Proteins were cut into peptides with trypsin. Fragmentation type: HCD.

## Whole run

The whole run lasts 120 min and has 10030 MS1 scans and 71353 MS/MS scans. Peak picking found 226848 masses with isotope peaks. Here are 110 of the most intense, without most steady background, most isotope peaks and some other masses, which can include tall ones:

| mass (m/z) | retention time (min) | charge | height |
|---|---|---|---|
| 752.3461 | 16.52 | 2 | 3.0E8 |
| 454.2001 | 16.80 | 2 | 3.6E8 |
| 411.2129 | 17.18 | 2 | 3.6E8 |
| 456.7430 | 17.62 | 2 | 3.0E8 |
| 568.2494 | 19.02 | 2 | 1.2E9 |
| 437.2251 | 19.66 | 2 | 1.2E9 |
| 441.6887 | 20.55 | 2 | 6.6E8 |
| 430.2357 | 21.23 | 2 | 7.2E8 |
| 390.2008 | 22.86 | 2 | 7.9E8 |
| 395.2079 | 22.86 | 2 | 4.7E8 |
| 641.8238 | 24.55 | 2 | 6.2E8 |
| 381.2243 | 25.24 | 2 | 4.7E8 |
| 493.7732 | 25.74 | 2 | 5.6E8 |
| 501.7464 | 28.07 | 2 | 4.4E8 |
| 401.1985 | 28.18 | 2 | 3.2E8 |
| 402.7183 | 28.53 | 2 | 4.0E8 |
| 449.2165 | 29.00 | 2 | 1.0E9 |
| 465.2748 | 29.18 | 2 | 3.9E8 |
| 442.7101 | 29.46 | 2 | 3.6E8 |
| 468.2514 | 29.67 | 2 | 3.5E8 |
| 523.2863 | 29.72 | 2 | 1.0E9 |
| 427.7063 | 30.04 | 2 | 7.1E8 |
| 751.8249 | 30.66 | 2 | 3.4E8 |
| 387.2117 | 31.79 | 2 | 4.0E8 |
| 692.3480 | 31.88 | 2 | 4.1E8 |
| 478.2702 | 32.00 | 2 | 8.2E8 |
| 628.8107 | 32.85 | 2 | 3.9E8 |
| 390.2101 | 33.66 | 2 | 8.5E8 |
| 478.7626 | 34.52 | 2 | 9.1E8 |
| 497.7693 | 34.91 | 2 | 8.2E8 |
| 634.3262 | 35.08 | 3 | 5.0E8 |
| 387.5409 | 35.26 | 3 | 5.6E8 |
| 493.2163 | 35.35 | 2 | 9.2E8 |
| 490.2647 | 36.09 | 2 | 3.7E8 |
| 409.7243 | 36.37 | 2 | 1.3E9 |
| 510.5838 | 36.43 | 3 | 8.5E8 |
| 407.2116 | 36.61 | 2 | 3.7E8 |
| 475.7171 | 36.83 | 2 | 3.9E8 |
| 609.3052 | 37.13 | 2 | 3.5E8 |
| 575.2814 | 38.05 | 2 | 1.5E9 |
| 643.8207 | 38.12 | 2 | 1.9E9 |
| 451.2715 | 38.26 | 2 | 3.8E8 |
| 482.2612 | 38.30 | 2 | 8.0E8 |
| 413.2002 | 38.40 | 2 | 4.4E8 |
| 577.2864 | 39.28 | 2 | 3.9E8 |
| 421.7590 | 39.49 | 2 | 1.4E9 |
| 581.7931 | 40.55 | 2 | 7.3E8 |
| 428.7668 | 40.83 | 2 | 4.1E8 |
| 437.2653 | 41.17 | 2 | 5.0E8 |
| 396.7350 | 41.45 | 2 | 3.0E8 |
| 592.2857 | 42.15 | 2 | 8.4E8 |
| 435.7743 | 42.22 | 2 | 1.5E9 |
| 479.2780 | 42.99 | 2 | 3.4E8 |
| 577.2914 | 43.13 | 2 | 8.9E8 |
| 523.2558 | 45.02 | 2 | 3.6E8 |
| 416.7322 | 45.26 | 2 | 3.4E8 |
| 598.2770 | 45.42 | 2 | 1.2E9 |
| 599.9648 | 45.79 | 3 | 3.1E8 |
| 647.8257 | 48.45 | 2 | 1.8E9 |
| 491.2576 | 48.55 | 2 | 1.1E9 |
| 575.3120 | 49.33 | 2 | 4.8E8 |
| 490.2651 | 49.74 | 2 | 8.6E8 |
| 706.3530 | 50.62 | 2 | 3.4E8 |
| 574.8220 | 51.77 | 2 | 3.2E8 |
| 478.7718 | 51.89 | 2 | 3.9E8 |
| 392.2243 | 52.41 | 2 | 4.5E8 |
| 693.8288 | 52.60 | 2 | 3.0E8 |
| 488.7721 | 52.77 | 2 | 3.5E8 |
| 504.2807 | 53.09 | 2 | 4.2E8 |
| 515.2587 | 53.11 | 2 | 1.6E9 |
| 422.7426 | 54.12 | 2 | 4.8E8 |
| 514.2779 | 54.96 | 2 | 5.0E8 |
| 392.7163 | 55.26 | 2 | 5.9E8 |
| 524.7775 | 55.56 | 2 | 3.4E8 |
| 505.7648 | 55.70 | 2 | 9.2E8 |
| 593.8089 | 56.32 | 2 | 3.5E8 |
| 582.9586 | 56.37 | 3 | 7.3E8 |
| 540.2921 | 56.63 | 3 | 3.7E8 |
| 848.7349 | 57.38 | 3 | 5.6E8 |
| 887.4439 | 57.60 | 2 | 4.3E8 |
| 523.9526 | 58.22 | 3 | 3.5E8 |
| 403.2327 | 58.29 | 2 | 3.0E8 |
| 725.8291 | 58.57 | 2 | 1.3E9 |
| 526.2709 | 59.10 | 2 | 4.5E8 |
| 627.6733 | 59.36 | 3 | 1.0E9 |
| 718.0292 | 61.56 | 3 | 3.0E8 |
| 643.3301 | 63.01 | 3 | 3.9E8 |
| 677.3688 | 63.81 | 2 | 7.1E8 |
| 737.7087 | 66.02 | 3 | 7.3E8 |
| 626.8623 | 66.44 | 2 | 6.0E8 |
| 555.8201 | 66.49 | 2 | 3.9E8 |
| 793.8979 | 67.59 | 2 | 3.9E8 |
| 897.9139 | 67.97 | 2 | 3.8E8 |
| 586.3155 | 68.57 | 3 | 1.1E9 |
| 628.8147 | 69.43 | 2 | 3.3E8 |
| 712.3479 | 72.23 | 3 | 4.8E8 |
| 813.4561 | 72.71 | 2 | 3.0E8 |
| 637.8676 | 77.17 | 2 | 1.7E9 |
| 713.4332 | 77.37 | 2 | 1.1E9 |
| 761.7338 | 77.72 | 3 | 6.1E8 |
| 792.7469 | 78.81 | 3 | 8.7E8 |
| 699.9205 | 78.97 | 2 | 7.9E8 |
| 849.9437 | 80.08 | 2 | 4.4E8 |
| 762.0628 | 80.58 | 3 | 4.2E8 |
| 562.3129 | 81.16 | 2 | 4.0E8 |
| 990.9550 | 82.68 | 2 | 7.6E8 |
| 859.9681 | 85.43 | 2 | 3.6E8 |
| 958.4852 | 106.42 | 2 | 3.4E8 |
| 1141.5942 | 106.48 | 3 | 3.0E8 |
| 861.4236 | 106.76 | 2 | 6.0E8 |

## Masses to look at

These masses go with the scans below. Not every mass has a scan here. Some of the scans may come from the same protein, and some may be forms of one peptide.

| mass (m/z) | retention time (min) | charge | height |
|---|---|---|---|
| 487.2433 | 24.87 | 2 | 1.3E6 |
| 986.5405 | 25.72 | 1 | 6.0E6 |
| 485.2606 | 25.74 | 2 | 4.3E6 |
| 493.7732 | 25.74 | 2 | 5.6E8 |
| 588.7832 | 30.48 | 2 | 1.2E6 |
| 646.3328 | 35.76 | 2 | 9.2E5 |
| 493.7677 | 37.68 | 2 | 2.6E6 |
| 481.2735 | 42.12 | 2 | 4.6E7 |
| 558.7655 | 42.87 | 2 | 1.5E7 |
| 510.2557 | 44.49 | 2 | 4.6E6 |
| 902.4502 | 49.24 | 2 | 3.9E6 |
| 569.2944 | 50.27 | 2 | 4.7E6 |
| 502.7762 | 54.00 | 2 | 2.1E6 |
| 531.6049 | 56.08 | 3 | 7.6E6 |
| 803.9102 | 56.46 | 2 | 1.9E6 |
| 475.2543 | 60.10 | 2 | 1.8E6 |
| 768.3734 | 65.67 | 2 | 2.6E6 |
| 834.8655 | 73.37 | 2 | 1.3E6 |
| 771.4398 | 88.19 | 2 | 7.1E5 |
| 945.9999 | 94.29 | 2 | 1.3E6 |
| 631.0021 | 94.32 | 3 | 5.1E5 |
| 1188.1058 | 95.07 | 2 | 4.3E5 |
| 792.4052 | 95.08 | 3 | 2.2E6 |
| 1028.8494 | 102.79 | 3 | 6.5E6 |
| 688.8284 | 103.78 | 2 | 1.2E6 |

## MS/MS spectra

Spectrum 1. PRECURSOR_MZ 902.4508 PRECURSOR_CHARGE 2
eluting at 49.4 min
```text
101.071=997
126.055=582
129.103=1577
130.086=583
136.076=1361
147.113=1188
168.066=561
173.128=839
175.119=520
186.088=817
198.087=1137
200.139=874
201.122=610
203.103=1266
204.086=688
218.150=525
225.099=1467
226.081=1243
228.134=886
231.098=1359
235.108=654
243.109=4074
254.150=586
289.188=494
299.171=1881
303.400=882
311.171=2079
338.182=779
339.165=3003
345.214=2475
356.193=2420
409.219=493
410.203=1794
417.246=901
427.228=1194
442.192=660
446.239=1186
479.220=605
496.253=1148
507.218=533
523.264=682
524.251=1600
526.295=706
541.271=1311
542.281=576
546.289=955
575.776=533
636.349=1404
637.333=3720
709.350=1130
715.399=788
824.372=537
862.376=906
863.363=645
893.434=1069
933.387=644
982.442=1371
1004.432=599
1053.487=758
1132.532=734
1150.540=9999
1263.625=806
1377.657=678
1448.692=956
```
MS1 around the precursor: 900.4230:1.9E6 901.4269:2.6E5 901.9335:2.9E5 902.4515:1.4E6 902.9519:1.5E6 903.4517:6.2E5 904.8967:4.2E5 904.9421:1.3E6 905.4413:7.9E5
Top candidate: QNIANLPAGTDYEQAAK
P(correct): 0.99
Alternative assignments: n/a
Fragment annotation: a_1 (101.071); y_1-H2O (129.103); y_1-NH3 (130.086); imm Y (136.076); y_1 (147.113); int. AN (186.088); y_2-H2O (200.139); y_2-NH3 (201.122); y_2 (218.150); b_2-H2O (225.099); b_2-NH3 (226.081); int. NI (228.134); b_2 (243.109); y_3 (289.188); int. NIA (299.171); b_3-H2O (338.182); b_3-NH3 (339.165); b_3 (356.193); b_4-H2O (409.219); b_4-NH3 (410.203); y_4 (417.246); b_4 (427.228); int. PAGTD (442.192); b_5-H2O (523.264); b_5-NH3 (524.251); b_5 (541.271); y_5 (546.289); y_11^2+ (575.776); b_6-H2O (636.349); b_6-NH3 (637.333); y_6 (709.350); y_7 (824.372); precursor-H2O^2+ (893.434); y_9 (982.442); y_10 (1053.487); y_11-H2O (1132.532); y_11 (1150.540); y_12 (1263.625); y_13 (1377.657); y_14 (1448.692)

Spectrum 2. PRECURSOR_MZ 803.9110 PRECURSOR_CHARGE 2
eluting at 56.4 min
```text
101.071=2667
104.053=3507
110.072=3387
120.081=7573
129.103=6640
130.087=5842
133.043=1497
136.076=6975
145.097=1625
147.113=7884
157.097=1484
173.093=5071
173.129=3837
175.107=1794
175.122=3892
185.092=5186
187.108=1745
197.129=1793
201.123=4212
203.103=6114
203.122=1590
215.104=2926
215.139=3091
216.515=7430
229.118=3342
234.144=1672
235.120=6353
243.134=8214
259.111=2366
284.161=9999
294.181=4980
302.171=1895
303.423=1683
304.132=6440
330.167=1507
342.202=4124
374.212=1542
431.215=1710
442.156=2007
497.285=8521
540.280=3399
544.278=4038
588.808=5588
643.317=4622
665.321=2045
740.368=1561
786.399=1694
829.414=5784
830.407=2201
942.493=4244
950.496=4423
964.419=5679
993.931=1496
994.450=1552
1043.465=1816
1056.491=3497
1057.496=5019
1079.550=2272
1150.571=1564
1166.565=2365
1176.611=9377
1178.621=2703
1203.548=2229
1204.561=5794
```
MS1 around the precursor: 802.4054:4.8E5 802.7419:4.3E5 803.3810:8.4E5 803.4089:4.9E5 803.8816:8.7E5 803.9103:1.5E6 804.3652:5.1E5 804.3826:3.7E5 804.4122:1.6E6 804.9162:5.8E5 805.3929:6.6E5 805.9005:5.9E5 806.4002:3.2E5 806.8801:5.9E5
Top candidate: no peptide assigned

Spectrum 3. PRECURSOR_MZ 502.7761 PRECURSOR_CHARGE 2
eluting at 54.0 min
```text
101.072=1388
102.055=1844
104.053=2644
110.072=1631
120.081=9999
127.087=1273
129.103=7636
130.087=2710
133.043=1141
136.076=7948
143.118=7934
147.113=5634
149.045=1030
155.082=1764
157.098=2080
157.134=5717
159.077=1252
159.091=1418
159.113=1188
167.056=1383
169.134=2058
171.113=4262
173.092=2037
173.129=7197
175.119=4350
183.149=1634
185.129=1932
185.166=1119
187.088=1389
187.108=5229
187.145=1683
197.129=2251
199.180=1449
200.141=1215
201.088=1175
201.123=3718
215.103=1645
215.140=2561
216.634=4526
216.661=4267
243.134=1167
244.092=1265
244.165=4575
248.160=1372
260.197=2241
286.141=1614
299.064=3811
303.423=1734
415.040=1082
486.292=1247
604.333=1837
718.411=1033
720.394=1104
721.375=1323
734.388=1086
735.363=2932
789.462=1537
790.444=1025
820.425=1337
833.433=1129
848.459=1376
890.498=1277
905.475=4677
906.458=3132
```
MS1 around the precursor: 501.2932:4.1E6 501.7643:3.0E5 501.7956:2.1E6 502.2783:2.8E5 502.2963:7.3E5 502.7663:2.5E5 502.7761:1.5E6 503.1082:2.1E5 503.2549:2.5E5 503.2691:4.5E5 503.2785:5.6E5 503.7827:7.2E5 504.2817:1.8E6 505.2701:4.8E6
Top candidate: VGLMNELTK
P(correct): 0.95
Alternative assignments: n/a
Fragment annotation: imm E (102.055); imm M (104.053); a_2 (129.103); y_1-NH3 (130.087); y_1 (147.113); b_2 (157.098); y_2 (248.160); y_5 (604.333); y_6 (735.363); y_7 (848.459); y_8 (905.475)

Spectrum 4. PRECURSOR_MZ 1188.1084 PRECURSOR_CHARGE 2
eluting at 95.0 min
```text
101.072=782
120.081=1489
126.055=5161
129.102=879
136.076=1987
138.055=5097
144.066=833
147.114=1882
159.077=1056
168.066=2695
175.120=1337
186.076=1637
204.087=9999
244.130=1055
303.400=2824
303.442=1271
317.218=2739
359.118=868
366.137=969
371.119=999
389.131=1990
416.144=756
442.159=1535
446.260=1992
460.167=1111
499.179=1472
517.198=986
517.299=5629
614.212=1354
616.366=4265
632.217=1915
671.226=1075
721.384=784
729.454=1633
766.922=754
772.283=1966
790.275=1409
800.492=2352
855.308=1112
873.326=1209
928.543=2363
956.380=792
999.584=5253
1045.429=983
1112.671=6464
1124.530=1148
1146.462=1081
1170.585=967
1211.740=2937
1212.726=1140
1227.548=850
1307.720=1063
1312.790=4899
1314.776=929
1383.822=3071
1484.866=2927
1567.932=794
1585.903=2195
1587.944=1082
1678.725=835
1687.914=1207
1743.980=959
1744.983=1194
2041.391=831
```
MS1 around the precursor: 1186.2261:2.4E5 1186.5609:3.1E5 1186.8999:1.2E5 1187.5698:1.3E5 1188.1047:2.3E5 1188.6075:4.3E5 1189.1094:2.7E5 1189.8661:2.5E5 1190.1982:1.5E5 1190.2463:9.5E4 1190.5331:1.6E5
Top candidate: TGDDAGDGTTTATVLAQAIVAEGLK
P(correct): 0.99
Alternative assignments: n/a
Fragment annotation: imm Q (101.072); y_1-H2O (129.102); y_1 (147.114); b_2 (159.077); y_3 (317.218); int. GDDA (359.118); b_4-H2O (371.119); b_4 (389.131); b_5-H2O (442.159); y_4 (446.260); b_5 (460.167); b_6-H2O (499.179); b_6 (517.198); y_5 (517.299); b_7-H2O (614.212); y_6 (616.366); b_7 (632.217); b_8-H2O (671.226); y_7 (729.454); b_9-H2O (772.283); b_9 (790.275); y_8 (800.492); b_10-H2O (873.326); y_9 (928.543); y_10 (999.584); y_11 (1112.671); b_13-H2O (1146.462); y_12 (1211.740); y_13 (1312.790); y_14 (1383.822); y_15 (1484.866); y_16-H2O (1567.932); y_16 (1585.903); y_18 (1743.980); y_18 13C (1744.983)

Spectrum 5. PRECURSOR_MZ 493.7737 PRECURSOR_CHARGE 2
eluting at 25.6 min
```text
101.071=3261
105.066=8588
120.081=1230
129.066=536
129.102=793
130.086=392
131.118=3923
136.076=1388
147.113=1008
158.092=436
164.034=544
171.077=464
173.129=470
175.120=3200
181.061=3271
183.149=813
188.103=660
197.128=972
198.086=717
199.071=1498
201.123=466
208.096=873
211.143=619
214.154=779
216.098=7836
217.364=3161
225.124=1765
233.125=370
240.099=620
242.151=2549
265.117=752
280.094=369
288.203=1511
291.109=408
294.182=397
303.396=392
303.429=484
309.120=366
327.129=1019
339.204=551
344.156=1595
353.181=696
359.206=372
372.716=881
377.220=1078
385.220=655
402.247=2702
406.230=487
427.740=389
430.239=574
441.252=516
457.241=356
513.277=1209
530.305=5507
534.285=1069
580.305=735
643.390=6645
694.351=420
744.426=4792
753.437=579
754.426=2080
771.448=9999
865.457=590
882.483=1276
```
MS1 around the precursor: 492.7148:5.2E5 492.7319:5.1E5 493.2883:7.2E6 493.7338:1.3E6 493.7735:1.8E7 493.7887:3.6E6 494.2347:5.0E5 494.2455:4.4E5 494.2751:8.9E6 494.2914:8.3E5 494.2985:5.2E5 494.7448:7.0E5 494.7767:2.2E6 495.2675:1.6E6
Top candidate: SQQLQNLR
P(correct): 0.99
Alternative assignments: n/a
Fragment annotation: imm Q (101.071); y_1-NH3 (158.092); y_1 (175.120); a_2 (188.103); b_2-H2O (198.086); b_2-NH3 (199.071); int. QL-CO (214.154); b_2 (216.098); int. QL (242.151); y_2 (288.203); b_3-NH3 (327.129); b_3 (344.156); y_3-NH3 (385.220); y_3 (402.247); b_4 (457.241); y_4-NH3 (513.277); y_4 (530.305); y_5 (643.390); y_6-NH3 (754.426); y_6 (771.448); y_7-NH3 (882.483)

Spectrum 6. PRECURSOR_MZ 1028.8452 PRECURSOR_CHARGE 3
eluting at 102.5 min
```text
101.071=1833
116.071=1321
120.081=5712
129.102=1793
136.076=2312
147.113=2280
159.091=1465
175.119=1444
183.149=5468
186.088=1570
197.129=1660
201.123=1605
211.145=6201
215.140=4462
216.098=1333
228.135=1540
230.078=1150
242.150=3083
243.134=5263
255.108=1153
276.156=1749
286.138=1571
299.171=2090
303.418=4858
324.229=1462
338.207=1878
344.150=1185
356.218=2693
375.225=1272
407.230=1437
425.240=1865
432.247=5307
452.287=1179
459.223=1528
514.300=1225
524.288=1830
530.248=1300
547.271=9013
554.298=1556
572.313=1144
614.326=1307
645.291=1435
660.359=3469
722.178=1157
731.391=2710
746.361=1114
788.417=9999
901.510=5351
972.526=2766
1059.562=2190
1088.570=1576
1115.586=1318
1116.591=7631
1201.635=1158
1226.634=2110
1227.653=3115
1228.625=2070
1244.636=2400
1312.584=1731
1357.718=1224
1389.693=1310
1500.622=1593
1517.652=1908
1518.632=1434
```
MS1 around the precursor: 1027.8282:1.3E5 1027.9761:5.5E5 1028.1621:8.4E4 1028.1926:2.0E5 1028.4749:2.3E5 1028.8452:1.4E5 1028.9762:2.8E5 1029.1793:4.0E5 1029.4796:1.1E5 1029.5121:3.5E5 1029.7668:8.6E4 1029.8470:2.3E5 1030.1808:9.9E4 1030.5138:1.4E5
Top candidate: ELLSFYDFDGDNTPIIQGSALGALN(deam)GVEK
P(correct): 0.99
Alternative assignments: n/a
Fragment annotation: imm Q (101.071); imm F (120.081); y_1-H2O (129.102); imm Y (136.076); y_1 (147.113); int. PI-CO (183.149); int. QG (186.088); int. LS (201.123); int. PI (211.145); a_2 (215.140); int. NT (216.098); int. DN (230.078); int. IQ (242.150); b_2 (243.134); y_2 (276.156); int. LN(deam)G (286.138); int. IQG (299.171); int. PII (324.229); b_3-H2O (338.207); b_3 (356.218); y_3 (375.225); b_4-H2O (425.240); y_4 (432.247); int. PIIQ (452.287); y_5-NH3 (530.248); y_5 (547.271); b_5-H2O (572.313); y_13-NH3^2+ (614.326); y_6 (660.359); y_7 (731.391); y_8 (788.417); y_9 (901.510); y_10 (972.526); y_11 (1059.562); y_12 (1116.591); y_13-H2O (1226.634); y_13 (1244.636); y_14 (1357.718); b_13-NH3 (1500.622); b_13 (1517.652)

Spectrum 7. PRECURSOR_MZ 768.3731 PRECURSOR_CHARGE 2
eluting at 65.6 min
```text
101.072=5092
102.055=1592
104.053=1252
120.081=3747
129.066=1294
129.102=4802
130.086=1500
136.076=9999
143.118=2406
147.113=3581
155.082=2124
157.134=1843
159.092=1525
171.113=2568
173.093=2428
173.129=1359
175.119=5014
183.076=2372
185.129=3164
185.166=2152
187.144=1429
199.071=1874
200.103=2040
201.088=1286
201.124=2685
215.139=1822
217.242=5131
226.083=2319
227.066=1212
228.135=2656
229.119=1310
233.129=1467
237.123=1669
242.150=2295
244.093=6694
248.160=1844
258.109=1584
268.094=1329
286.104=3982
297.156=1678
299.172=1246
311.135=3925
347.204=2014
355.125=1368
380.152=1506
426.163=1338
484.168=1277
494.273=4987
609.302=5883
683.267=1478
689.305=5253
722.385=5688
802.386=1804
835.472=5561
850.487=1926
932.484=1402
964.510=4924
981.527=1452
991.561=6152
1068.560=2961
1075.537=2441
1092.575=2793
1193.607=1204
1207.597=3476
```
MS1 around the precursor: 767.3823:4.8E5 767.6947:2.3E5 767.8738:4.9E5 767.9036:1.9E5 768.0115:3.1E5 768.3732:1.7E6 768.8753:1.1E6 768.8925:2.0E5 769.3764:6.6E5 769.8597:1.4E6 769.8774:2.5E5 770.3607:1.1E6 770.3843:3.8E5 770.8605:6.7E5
Top candidate: EAQDQELLDFTAR
P(correct): 0.99
Alternative assignments: n/a
Fragment annotation: imm Q (101.072); a_1 (102.055); imm F (120.081); a_2 (173.093); y_1 (175.119); b_2-H2O (183.076); b_2 (201.088); b_3-H2O (311.135); y_3 (347.204); b_4-H2O (426.163); y_4 (494.273); y_5 (609.302); b_6-H2O (683.267); y_6 (722.385); y_7 (835.472); y_8 (964.510); y_9-NH3 (1075.537); y_9 (1092.575); y_10 (1207.597)

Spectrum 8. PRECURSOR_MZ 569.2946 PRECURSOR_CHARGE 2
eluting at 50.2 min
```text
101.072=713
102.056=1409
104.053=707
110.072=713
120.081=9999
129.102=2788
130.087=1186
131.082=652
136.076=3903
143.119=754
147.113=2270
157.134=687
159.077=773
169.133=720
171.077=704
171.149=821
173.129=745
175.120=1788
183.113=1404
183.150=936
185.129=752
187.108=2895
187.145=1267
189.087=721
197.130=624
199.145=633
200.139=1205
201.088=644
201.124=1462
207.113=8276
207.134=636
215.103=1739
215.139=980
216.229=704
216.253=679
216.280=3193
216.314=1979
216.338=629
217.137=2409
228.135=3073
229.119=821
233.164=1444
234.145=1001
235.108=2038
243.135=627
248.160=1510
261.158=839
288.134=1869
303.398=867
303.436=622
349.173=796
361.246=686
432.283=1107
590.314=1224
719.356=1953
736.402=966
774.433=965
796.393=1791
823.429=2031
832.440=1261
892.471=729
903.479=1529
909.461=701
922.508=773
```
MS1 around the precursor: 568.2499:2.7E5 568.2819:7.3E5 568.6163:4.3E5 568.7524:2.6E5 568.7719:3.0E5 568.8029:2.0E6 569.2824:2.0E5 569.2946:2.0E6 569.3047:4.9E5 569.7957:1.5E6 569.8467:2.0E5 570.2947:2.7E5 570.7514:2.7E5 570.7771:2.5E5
Top candidate: ASFIELQDSK
P(correct): 0.99
Alternative assignments: n/a
Fragment annotation: imm Q (101.072); imm E (102.056); imm F (120.081); y_1-H2O (129.102); y_1-NH3 (130.087); a_2 (131.082); y_1 (147.113); b_2 (159.077); y_2 (234.145); b_3-H2O (288.134); y_3 (349.173); y_5 (590.314); y_6 (719.356); y_7 (832.440)

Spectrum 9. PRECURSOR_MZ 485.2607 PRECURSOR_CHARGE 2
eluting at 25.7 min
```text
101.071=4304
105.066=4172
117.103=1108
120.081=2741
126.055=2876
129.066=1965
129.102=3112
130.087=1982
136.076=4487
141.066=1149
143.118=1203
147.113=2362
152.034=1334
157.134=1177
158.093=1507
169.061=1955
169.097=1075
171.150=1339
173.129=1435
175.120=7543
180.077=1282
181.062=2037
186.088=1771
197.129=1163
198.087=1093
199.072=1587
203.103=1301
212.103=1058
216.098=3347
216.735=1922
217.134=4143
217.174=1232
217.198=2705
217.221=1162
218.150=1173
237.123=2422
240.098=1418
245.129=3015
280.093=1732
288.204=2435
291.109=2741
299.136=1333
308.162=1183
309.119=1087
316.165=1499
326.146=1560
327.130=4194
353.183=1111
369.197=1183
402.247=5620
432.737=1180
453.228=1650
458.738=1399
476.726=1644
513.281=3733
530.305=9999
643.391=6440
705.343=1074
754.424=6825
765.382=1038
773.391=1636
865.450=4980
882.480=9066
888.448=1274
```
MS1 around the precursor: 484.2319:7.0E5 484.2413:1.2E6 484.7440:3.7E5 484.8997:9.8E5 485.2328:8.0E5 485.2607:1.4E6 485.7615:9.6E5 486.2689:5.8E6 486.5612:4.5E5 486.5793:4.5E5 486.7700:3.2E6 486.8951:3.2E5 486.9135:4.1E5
Relative to scan 5, this peptide measures about 17.03 Da lighter. Shared peaks include that scan's b_2, y_1, y_2, y_3, y_4 and y_5. Shifted by that mass: scan 5's b_3 to 327.130, y_6 to 754.424.
Top candidate: SQQ(-nh3)LQNLR
P(correct): 0.75
Alternative assignments: n/a
Fragment annotation: imm Q (101.071); y_1-NH3 (158.093); y_1 (175.120); b_2-H2O (198.087); b_2-NH3 (199.072); int. QQ(-nh3)-CO (212.103); b_2 (216.098); int. QQ(-nh3) (240.098); y_2 (288.204); a_3 (299.136); b_3-H2O (309.119); b_3 (327.130); int. QQ(-nh3)L (353.183); y_3 (402.247); y_4-NH3 (513.281); y_4 (530.305); y_5 (643.391); y_6 (754.424); y_7-NH3 (865.450); y_7 (882.480)

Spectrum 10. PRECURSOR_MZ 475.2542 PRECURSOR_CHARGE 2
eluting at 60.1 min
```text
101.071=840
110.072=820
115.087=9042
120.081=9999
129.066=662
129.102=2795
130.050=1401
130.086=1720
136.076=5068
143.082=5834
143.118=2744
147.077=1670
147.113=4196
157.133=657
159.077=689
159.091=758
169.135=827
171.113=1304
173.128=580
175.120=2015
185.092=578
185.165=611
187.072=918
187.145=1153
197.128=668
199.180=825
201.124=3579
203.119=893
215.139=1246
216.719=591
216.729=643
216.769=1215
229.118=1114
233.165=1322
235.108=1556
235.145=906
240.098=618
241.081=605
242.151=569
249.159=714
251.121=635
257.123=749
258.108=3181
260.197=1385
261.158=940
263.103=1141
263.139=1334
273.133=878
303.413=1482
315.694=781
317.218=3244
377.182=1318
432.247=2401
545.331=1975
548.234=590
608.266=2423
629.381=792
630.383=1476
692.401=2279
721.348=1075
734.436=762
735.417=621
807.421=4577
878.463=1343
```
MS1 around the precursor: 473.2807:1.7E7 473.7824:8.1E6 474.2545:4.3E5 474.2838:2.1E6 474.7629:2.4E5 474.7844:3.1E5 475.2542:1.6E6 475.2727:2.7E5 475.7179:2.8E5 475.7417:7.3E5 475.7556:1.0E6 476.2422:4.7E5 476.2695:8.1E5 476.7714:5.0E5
Top candidate: AADFLDGIK
P(correct): 0.99
Alternative assignments: n/a
Fragment annotation: a_2 (115.087); imm F (120.081); y_1-H2O (129.102); y_1-NH3 (130.086); b_2 (143.082); int. GI-CO (143.118); y_1 (147.113); int. AD-CO (159.077); int. GI (171.113); int. AD (187.072); int. LD-CO (201.124); int. LD (229.118); int. FL-CO (233.165); int. DF-CO (235.108); b_3-H2O (240.098); b_3 (258.108); y_2 (260.197); int. FL (261.158); int. DF (263.103); y_3 (317.218); y_4 (432.247); y_5 (545.331); y_6 (692.401); y_7 (807.421); y_8 (878.463)

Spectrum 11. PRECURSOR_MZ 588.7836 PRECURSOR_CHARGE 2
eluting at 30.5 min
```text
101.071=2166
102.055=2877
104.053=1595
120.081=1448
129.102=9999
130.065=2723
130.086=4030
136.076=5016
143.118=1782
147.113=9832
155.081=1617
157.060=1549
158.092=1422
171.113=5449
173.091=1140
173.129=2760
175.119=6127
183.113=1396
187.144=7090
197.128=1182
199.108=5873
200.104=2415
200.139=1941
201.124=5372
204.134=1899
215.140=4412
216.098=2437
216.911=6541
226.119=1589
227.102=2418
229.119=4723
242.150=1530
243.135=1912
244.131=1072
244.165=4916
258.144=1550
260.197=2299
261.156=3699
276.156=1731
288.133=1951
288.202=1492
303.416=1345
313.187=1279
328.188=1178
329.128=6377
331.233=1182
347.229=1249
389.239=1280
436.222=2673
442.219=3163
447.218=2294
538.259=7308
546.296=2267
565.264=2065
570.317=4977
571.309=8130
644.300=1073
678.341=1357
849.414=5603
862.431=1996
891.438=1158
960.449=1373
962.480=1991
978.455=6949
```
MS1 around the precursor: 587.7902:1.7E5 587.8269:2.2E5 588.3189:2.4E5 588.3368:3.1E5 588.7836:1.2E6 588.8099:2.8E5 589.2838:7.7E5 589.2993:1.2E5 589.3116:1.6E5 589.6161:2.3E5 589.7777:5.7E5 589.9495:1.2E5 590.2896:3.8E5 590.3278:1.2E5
Top candidate: TPEGESC(cam)GLVK
P(correct): 0.85
Alternative assignments: n/a
Fragment annotation: imm E (102.055); y_1-H2O (129.102); y_1-NH3 (130.086); y_1 (147.113); a_2 (171.113); b_2 (199.108); y_10^2+ (538.259); y_8 (849.414); y_9-H2O (960.449); y_9 (978.455)

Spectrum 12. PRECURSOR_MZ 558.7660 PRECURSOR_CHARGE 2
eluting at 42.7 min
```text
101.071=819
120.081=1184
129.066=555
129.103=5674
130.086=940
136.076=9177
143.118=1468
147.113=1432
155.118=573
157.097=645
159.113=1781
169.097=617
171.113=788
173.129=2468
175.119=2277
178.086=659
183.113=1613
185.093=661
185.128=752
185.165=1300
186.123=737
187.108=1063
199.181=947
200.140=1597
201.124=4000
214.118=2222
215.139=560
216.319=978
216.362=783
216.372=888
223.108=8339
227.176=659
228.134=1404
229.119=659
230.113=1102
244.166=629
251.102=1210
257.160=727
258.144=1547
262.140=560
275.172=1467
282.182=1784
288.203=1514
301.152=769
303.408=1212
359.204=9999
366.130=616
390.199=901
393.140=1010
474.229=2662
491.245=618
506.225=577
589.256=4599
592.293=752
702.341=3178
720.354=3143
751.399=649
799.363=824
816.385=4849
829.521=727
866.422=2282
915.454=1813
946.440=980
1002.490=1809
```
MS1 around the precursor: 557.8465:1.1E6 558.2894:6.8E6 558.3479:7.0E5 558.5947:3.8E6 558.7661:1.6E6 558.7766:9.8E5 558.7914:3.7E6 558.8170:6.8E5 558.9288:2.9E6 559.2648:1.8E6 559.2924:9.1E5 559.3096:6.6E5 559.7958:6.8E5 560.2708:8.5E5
Top candidate: NSVNDAFHGR
P(correct): 0.75
Alternative assignments: n/a
Fragment annotation: imm F (120.081); y_1 (175.119); b_3 (301.152); y_6 (702.341); y_7-NH3 (799.363); y_7 (816.385); y_8 (915.454); y_9 (1002.490)

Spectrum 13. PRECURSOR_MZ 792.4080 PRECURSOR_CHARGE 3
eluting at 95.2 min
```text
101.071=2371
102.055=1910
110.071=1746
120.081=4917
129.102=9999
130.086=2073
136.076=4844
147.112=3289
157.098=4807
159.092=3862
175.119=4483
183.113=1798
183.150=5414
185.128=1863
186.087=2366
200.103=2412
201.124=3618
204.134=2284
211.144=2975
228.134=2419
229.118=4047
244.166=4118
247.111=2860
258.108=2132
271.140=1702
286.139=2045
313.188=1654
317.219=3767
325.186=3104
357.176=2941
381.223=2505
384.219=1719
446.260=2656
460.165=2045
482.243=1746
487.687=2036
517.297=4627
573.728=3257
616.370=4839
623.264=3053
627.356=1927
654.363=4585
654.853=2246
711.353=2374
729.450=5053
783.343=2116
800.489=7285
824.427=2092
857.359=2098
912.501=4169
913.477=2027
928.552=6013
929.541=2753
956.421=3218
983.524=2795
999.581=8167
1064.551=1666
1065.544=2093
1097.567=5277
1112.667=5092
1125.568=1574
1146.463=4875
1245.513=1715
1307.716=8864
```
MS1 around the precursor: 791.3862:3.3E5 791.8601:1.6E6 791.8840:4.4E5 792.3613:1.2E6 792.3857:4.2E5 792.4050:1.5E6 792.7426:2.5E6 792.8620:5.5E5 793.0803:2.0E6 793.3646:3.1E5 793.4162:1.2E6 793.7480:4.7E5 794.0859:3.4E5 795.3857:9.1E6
Same neutral mass as scan 4, in a different charge state and at about the same time. The peaks in common include scan 4's y_4, y_5, y_6, y_7, y_8, y_9, y_10 and y_11.
Top candidate: TGDDAGDGTTTATVLAQAIVAEGLK
P(correct): 0.90
Alternative assignments: n/a
Fragment annotation: imm Q (101.071); imm E (102.055); y_1-H2O (129.102); y_1-NH3 (130.086); y_1 (147.112); int. AEG (258.108); int. AQA (271.140); int. LAQ (313.188); y_3 (317.219); int. VAEG (357.176); y_4 (446.260); b_5 (460.165); y_5 (517.297); y_6 (616.370); y_7 (729.450); y_8 (800.489); y_9 (928.552); y_10 (999.581); y_11 (1112.667); b_13-H2O (1146.463); b_14-H2O (1245.513)
Looks chimeric with: GVEEGQEQVIPINAGDLFVHPK/3 at m/z 792.75, with b_2 (157.098); y_2 (244.166); b_3 (286.139); y_3 (381.223); b_8 (857.359); y_9 (983.524); y_10 (1097.567); y_12 (1307.716)

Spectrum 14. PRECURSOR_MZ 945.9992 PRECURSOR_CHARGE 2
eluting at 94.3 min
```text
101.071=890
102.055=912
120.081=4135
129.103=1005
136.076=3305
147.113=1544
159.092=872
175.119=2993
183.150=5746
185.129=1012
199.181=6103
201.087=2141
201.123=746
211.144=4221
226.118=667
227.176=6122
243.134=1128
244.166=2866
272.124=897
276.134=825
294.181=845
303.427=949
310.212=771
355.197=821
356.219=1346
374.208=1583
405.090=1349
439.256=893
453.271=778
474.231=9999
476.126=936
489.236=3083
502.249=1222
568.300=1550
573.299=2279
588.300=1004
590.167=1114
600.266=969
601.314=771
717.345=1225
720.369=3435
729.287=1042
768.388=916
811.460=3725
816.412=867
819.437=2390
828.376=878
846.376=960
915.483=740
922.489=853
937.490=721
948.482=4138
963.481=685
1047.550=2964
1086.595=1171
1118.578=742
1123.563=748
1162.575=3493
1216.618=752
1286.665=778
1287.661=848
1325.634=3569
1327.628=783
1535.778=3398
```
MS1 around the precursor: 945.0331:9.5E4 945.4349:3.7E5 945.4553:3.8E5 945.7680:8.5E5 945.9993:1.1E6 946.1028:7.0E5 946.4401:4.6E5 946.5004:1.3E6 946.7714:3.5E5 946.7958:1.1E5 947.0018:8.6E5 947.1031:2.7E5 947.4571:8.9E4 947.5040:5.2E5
Top candidate: ILEPIYDVEVFVPSDR
P(correct): 0.99
Alternative assignments: n/a
Fragment annotation: imm E (102.055); imm F (120.081); imm Y (136.076); y_1 (175.119); int. PI-CO (183.150); a_2 (199.181); int. PI (211.144); b_2 (227.176); int. LE (243.134); b_3 (356.219); int. PIY (374.208); b_4 (453.271); y_4 (474.231); int. PIYD (489.236); y_5 (573.299); int. PIYDV (588.300); int. PIYDVE (717.345); y_6 (720.369); y_13^2+ (768.388); y_7 (819.437); precursor-NH3^2+ (937.490); y_8 (948.482); y_9 (1047.550); y_10 (1162.575); y_11 (1325.634); y_13 (1535.778)

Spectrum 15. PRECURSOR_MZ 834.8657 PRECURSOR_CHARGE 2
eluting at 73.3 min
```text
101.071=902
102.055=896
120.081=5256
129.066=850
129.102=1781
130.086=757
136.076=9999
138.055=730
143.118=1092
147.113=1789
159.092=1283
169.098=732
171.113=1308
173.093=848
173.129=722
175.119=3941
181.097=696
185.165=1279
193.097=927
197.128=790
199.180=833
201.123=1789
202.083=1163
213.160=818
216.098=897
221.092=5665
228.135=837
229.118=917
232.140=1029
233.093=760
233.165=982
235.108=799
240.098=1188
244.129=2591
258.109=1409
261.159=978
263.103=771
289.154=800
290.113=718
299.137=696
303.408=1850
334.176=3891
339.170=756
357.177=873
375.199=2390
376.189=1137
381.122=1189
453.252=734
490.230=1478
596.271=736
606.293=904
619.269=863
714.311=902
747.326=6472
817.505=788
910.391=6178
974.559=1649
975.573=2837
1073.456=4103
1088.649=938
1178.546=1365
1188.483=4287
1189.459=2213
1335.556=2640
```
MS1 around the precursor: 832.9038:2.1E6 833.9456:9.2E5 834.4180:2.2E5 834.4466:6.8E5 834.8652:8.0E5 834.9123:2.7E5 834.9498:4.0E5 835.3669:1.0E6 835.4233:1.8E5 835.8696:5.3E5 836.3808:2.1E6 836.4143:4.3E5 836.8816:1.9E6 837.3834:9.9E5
Top candidate: YGLFDYYGAEDAER
P(correct): 0.99
Alternative assignments: n/a
Fragment annotation: int. GA-CO (101.071); imm E (102.055); imm F (120.081); int. GA (129.066); imm Y (136.076); int. GL-CO (143.118); int. GL (171.113); y_1 (175.119); a_2 (193.097); b_2 (221.092); int. LF-CO (233.165); int. FD-CO (235.108); int. GAE-H2O (240.098); int. GAE (258.109); int. LF (261.159); int. FD (263.103); b_3 (334.176); y_3 (375.199); int. LFD (376.189); y_4 (490.230); b_5 (596.271); y_5 (619.269); y_7 (747.326); y_8 (910.391); y_9 (1073.456); y_10 (1188.483); y_11 (1335.556)

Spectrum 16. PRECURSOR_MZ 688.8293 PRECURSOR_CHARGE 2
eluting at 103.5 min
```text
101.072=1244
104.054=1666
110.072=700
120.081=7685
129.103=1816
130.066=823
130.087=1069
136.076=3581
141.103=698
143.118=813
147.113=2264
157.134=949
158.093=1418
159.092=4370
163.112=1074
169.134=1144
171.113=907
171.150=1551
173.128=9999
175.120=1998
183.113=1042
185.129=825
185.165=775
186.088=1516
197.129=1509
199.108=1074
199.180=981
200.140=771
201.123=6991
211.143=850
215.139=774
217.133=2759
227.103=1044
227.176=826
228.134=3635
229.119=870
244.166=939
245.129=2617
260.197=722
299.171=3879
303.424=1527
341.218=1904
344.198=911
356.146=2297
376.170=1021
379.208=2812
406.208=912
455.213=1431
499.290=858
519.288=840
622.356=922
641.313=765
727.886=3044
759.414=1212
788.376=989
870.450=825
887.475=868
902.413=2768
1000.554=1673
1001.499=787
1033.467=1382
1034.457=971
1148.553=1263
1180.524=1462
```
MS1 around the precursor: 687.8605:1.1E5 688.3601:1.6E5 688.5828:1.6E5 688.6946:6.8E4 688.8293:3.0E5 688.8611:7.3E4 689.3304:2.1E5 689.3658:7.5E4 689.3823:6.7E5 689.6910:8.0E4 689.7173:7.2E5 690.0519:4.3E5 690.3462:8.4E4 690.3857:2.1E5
Top candidate: VPFMNFFDGFR
P(correct): 0.99
Alternative assignments: n/a
Fragment annotation: imm M (104.054); imm F (120.081); y_1-NH3 (158.093); a_2 (169.134); y_1 (175.120); b_2 (197.129); b_3 (344.198); int. PFM (376.170); y_3 (379.208); y_5 (641.313); y_6 (788.376); y_7 (902.413); y_8 (1033.467); y_9 (1180.524)

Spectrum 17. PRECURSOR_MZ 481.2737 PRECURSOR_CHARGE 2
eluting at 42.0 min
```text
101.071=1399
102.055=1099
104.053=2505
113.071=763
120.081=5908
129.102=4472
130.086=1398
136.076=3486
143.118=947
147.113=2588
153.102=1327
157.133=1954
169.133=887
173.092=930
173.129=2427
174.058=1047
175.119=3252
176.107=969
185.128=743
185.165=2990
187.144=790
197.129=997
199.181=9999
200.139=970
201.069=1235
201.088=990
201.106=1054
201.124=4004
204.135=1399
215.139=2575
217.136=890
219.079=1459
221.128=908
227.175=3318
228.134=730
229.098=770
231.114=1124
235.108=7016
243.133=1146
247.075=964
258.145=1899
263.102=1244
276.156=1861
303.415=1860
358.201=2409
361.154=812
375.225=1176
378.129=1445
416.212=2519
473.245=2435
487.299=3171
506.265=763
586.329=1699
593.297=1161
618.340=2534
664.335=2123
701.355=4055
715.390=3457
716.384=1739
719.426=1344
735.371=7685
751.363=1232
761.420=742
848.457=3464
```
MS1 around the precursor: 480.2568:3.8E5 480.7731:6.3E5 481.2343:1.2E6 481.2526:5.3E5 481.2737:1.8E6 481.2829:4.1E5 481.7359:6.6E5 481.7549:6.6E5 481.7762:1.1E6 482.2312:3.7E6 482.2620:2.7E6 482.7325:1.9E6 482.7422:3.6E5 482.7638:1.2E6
Top candidate: ILAASMVEK
P(correct): 0.99
Alternative assignments: n/a
Fragment annotation: imm E (102.055); imm M (104.053); y_1-H2O (129.102); y_1-NH3 (130.086); y_1 (147.113); a_2 (199.181); b_2 (227.175); y_2-H2O (258.145); y_2 (276.156); y_3-NH3 (358.201); int. AASM (361.154); y_3 (375.225); y_4 (506.265); y_5 (593.297); y_6 (664.335); y_7 (735.371); y_8 (848.457)

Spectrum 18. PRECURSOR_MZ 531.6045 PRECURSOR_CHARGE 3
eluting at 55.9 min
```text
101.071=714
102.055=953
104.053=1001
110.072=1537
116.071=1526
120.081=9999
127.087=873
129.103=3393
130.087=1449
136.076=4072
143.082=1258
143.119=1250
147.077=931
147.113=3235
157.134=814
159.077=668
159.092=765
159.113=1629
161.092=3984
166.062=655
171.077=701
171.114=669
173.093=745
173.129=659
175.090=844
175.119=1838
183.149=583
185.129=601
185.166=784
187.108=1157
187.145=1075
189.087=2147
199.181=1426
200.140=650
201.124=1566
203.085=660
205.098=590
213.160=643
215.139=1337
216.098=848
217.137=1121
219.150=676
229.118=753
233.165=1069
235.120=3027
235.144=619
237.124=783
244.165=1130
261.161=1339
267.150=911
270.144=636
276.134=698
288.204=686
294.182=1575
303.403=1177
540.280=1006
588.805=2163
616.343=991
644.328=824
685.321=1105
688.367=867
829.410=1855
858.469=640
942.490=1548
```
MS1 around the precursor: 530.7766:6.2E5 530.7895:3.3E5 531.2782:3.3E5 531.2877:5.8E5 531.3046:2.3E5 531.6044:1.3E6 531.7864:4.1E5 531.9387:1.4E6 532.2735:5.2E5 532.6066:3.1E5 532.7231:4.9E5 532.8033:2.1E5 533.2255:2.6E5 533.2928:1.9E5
Top candidate: TSVEPHIGEVSYFK
P(correct): 0.99
Alternative assignments: n/a
Fragment annotation: imm E (102.055); imm H (110.072); imm F (120.081); y_1-H2O (129.103); y_1-NH3 (130.087); imm Y (136.076); int. IG-CO (143.119); y_1 (147.113); int. SV-CO (159.113); a_2 (161.092); b_2-H2O (171.077); int. IG (171.114); int. SV (187.108); b_2 (189.087); int. VE-CO (201.124); int. VE (229.118); int. PH (235.120); b_3-H2O (270.144); y_2 (294.182); y_9^2+ (540.280); y_10^2+ (588.805); y_11-H2O^2+ (644.328); y_7 (829.410); y_8 (942.490)

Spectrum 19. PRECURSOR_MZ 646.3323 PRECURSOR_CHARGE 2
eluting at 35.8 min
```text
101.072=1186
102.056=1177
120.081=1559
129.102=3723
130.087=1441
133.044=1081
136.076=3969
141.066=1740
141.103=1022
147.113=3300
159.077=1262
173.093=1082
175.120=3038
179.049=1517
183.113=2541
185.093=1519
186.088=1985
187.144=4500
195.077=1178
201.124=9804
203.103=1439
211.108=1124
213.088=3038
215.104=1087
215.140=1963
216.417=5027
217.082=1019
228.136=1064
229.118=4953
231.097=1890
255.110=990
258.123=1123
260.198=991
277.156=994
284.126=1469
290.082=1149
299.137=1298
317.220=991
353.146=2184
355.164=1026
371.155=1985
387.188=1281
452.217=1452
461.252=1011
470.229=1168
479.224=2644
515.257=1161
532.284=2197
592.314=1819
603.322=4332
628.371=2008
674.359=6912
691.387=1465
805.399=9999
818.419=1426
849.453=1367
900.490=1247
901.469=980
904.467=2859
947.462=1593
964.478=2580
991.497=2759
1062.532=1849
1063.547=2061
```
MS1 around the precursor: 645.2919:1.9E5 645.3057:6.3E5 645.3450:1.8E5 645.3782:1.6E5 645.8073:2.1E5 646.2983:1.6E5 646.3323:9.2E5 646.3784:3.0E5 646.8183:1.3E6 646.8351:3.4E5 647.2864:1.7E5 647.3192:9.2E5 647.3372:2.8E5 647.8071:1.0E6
Top candidate: EVVDGTVIAM(ox)NK
P(correct): 0.99
Alternative assignments: n/a
Fragment annotation: a_1 (102.056); y_1-H2O (129.102); y_1-NH3 (130.087); y_1 (147.113); a_2 (201.124); b_2-H2O (211.108); b_2 (229.118); y_4 (479.224); y_10^2+ (532.284); y_5 (592.314); y_6-NH3 (674.359); y_6 (691.387); y_8 (849.453); y_9-NH3 (947.462); y_9 (964.478); y_10 (1063.547)

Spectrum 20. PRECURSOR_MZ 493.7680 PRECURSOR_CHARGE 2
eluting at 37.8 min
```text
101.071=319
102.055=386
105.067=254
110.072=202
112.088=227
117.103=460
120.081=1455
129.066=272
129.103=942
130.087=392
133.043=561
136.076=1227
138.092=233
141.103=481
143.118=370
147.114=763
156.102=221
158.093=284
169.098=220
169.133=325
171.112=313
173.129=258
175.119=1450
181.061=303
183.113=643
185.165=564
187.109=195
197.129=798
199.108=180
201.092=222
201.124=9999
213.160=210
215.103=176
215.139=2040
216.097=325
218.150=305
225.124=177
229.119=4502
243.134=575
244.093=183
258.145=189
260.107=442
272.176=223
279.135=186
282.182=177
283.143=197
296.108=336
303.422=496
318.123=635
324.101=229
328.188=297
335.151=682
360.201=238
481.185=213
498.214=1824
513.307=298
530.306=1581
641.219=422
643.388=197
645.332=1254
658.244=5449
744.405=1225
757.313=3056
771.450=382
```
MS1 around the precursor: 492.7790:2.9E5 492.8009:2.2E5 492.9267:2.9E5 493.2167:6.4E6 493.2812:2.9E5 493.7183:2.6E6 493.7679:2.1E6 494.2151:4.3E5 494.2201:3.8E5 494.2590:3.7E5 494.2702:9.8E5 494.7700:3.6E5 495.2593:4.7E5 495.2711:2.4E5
Top candidate: EIVDGLNAR
P(correct): 0.99
Alternative assignments: n/a
Fragment annotation: a_1 (102.055); imm R-NH3 (112.088); y_1-NH3 (158.093); y_1 (175.119); a_2 (215.139); b_2-H2O (225.124); b_2 (243.134); y_3 (360.201); y_5 (530.306); y_6 (645.332); y_7 (744.405)

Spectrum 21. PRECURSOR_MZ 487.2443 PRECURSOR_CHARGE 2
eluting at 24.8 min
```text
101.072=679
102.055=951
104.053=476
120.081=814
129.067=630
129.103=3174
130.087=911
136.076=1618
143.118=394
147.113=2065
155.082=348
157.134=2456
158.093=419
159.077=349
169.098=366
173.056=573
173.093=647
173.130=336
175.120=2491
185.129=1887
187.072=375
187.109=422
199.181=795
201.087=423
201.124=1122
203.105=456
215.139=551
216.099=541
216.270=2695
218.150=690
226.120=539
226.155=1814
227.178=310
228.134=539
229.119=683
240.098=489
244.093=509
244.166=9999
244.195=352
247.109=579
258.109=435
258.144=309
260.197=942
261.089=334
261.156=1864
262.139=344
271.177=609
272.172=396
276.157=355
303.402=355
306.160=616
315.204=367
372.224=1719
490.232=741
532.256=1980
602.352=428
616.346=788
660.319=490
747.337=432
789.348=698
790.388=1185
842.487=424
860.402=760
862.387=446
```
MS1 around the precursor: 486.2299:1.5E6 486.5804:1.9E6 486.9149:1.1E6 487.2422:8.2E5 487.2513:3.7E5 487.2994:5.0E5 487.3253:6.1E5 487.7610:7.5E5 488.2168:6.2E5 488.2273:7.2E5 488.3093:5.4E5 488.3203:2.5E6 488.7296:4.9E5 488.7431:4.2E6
Top candidate: LAEQPEMR
P(correct): 0.95
Alternative assignments: n/a
Fragment annotation: imm Q (101.072); imm E (102.055); imm M (104.053); a_2 (157.134); y_1-NH3 (158.093); y_1 (175.120); b_2 (185.129); y_2 (306.160); y_4 (532.256); y_5 (660.319); y_6 (789.348); y_7 (860.402)

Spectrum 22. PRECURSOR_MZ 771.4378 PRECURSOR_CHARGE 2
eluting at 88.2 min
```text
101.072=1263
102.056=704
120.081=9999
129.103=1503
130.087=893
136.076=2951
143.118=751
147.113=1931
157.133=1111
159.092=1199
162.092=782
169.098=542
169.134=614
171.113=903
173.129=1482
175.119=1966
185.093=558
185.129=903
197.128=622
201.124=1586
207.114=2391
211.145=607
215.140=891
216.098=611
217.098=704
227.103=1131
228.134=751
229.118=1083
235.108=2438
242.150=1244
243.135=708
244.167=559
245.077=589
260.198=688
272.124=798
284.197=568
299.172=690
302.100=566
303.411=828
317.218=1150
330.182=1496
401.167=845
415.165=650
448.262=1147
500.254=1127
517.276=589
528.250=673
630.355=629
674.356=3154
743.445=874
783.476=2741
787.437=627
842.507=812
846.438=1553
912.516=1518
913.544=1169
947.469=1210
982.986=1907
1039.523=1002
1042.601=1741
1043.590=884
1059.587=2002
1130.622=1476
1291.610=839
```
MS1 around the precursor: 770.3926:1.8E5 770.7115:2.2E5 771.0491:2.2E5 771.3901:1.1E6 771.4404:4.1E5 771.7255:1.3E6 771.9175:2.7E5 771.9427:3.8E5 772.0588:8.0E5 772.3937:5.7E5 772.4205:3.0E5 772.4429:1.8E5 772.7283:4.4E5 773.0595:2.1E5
Top candidate: LGIQAFQ(deam)PILVEGR
P(correct): 0.99
Alternative assignments: n/a
Fragment annotation: imm Q (101.072); imm E (102.056); imm F (120.081); a_2 (143.118); b_2 (171.113); y_1 (175.119); b_3 (284.197); int. GIQ (299.172); y_7 (783.476); y_8 (912.516); y_9 (1059.587); y_10 (1130.622)

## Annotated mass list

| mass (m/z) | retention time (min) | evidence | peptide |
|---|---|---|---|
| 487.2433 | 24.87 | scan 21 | LAEQPEMR |
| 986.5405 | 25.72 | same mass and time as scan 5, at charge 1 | SQQLQNLR |
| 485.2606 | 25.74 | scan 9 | SQQ(-nh3)LQNLR (uncertain) |
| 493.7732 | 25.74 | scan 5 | SQQLQNLR |
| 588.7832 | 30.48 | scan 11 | TPEGESC(cam)GLVK |
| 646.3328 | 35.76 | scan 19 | EVVDGTVIAM(ox)NK |
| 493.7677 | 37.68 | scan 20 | EIVDGLNAR |
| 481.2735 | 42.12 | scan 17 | ILAASMVEK |
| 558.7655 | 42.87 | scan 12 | NSVNDAFHGR (uncertain) |
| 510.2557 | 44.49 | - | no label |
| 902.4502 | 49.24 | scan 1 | QNIANLPAGTDYEQAAK |
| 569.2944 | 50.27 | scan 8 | ASFIELQDSK |
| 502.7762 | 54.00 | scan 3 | VGLMNELTK |
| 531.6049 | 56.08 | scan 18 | TSVEPHIGEVSYFK |
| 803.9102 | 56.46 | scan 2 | no label |
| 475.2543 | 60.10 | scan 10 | AADFLDGIK |
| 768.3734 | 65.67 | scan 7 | EAQDQELLDFTAR |
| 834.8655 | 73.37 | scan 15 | YGLFDYYGAEDAER |
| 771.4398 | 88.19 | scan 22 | LGIQAFQ(deam)PILVEGR |
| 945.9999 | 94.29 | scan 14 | ILEPIYDVEVFVPSDR |
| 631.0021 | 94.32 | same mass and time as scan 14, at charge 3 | ILEPIYDVEVFVPSDR |
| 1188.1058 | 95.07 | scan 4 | TGDDAGDGTTTATVLAQAIVAEGLK |
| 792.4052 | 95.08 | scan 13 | TGDDAGDGTTTATVLAQAIVAEGLK |
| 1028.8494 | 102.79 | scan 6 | ELLSFYDFDGDNTPIIQGSALGALN(deam)GVEK |
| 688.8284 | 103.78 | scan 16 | VPFMNFFDGFR |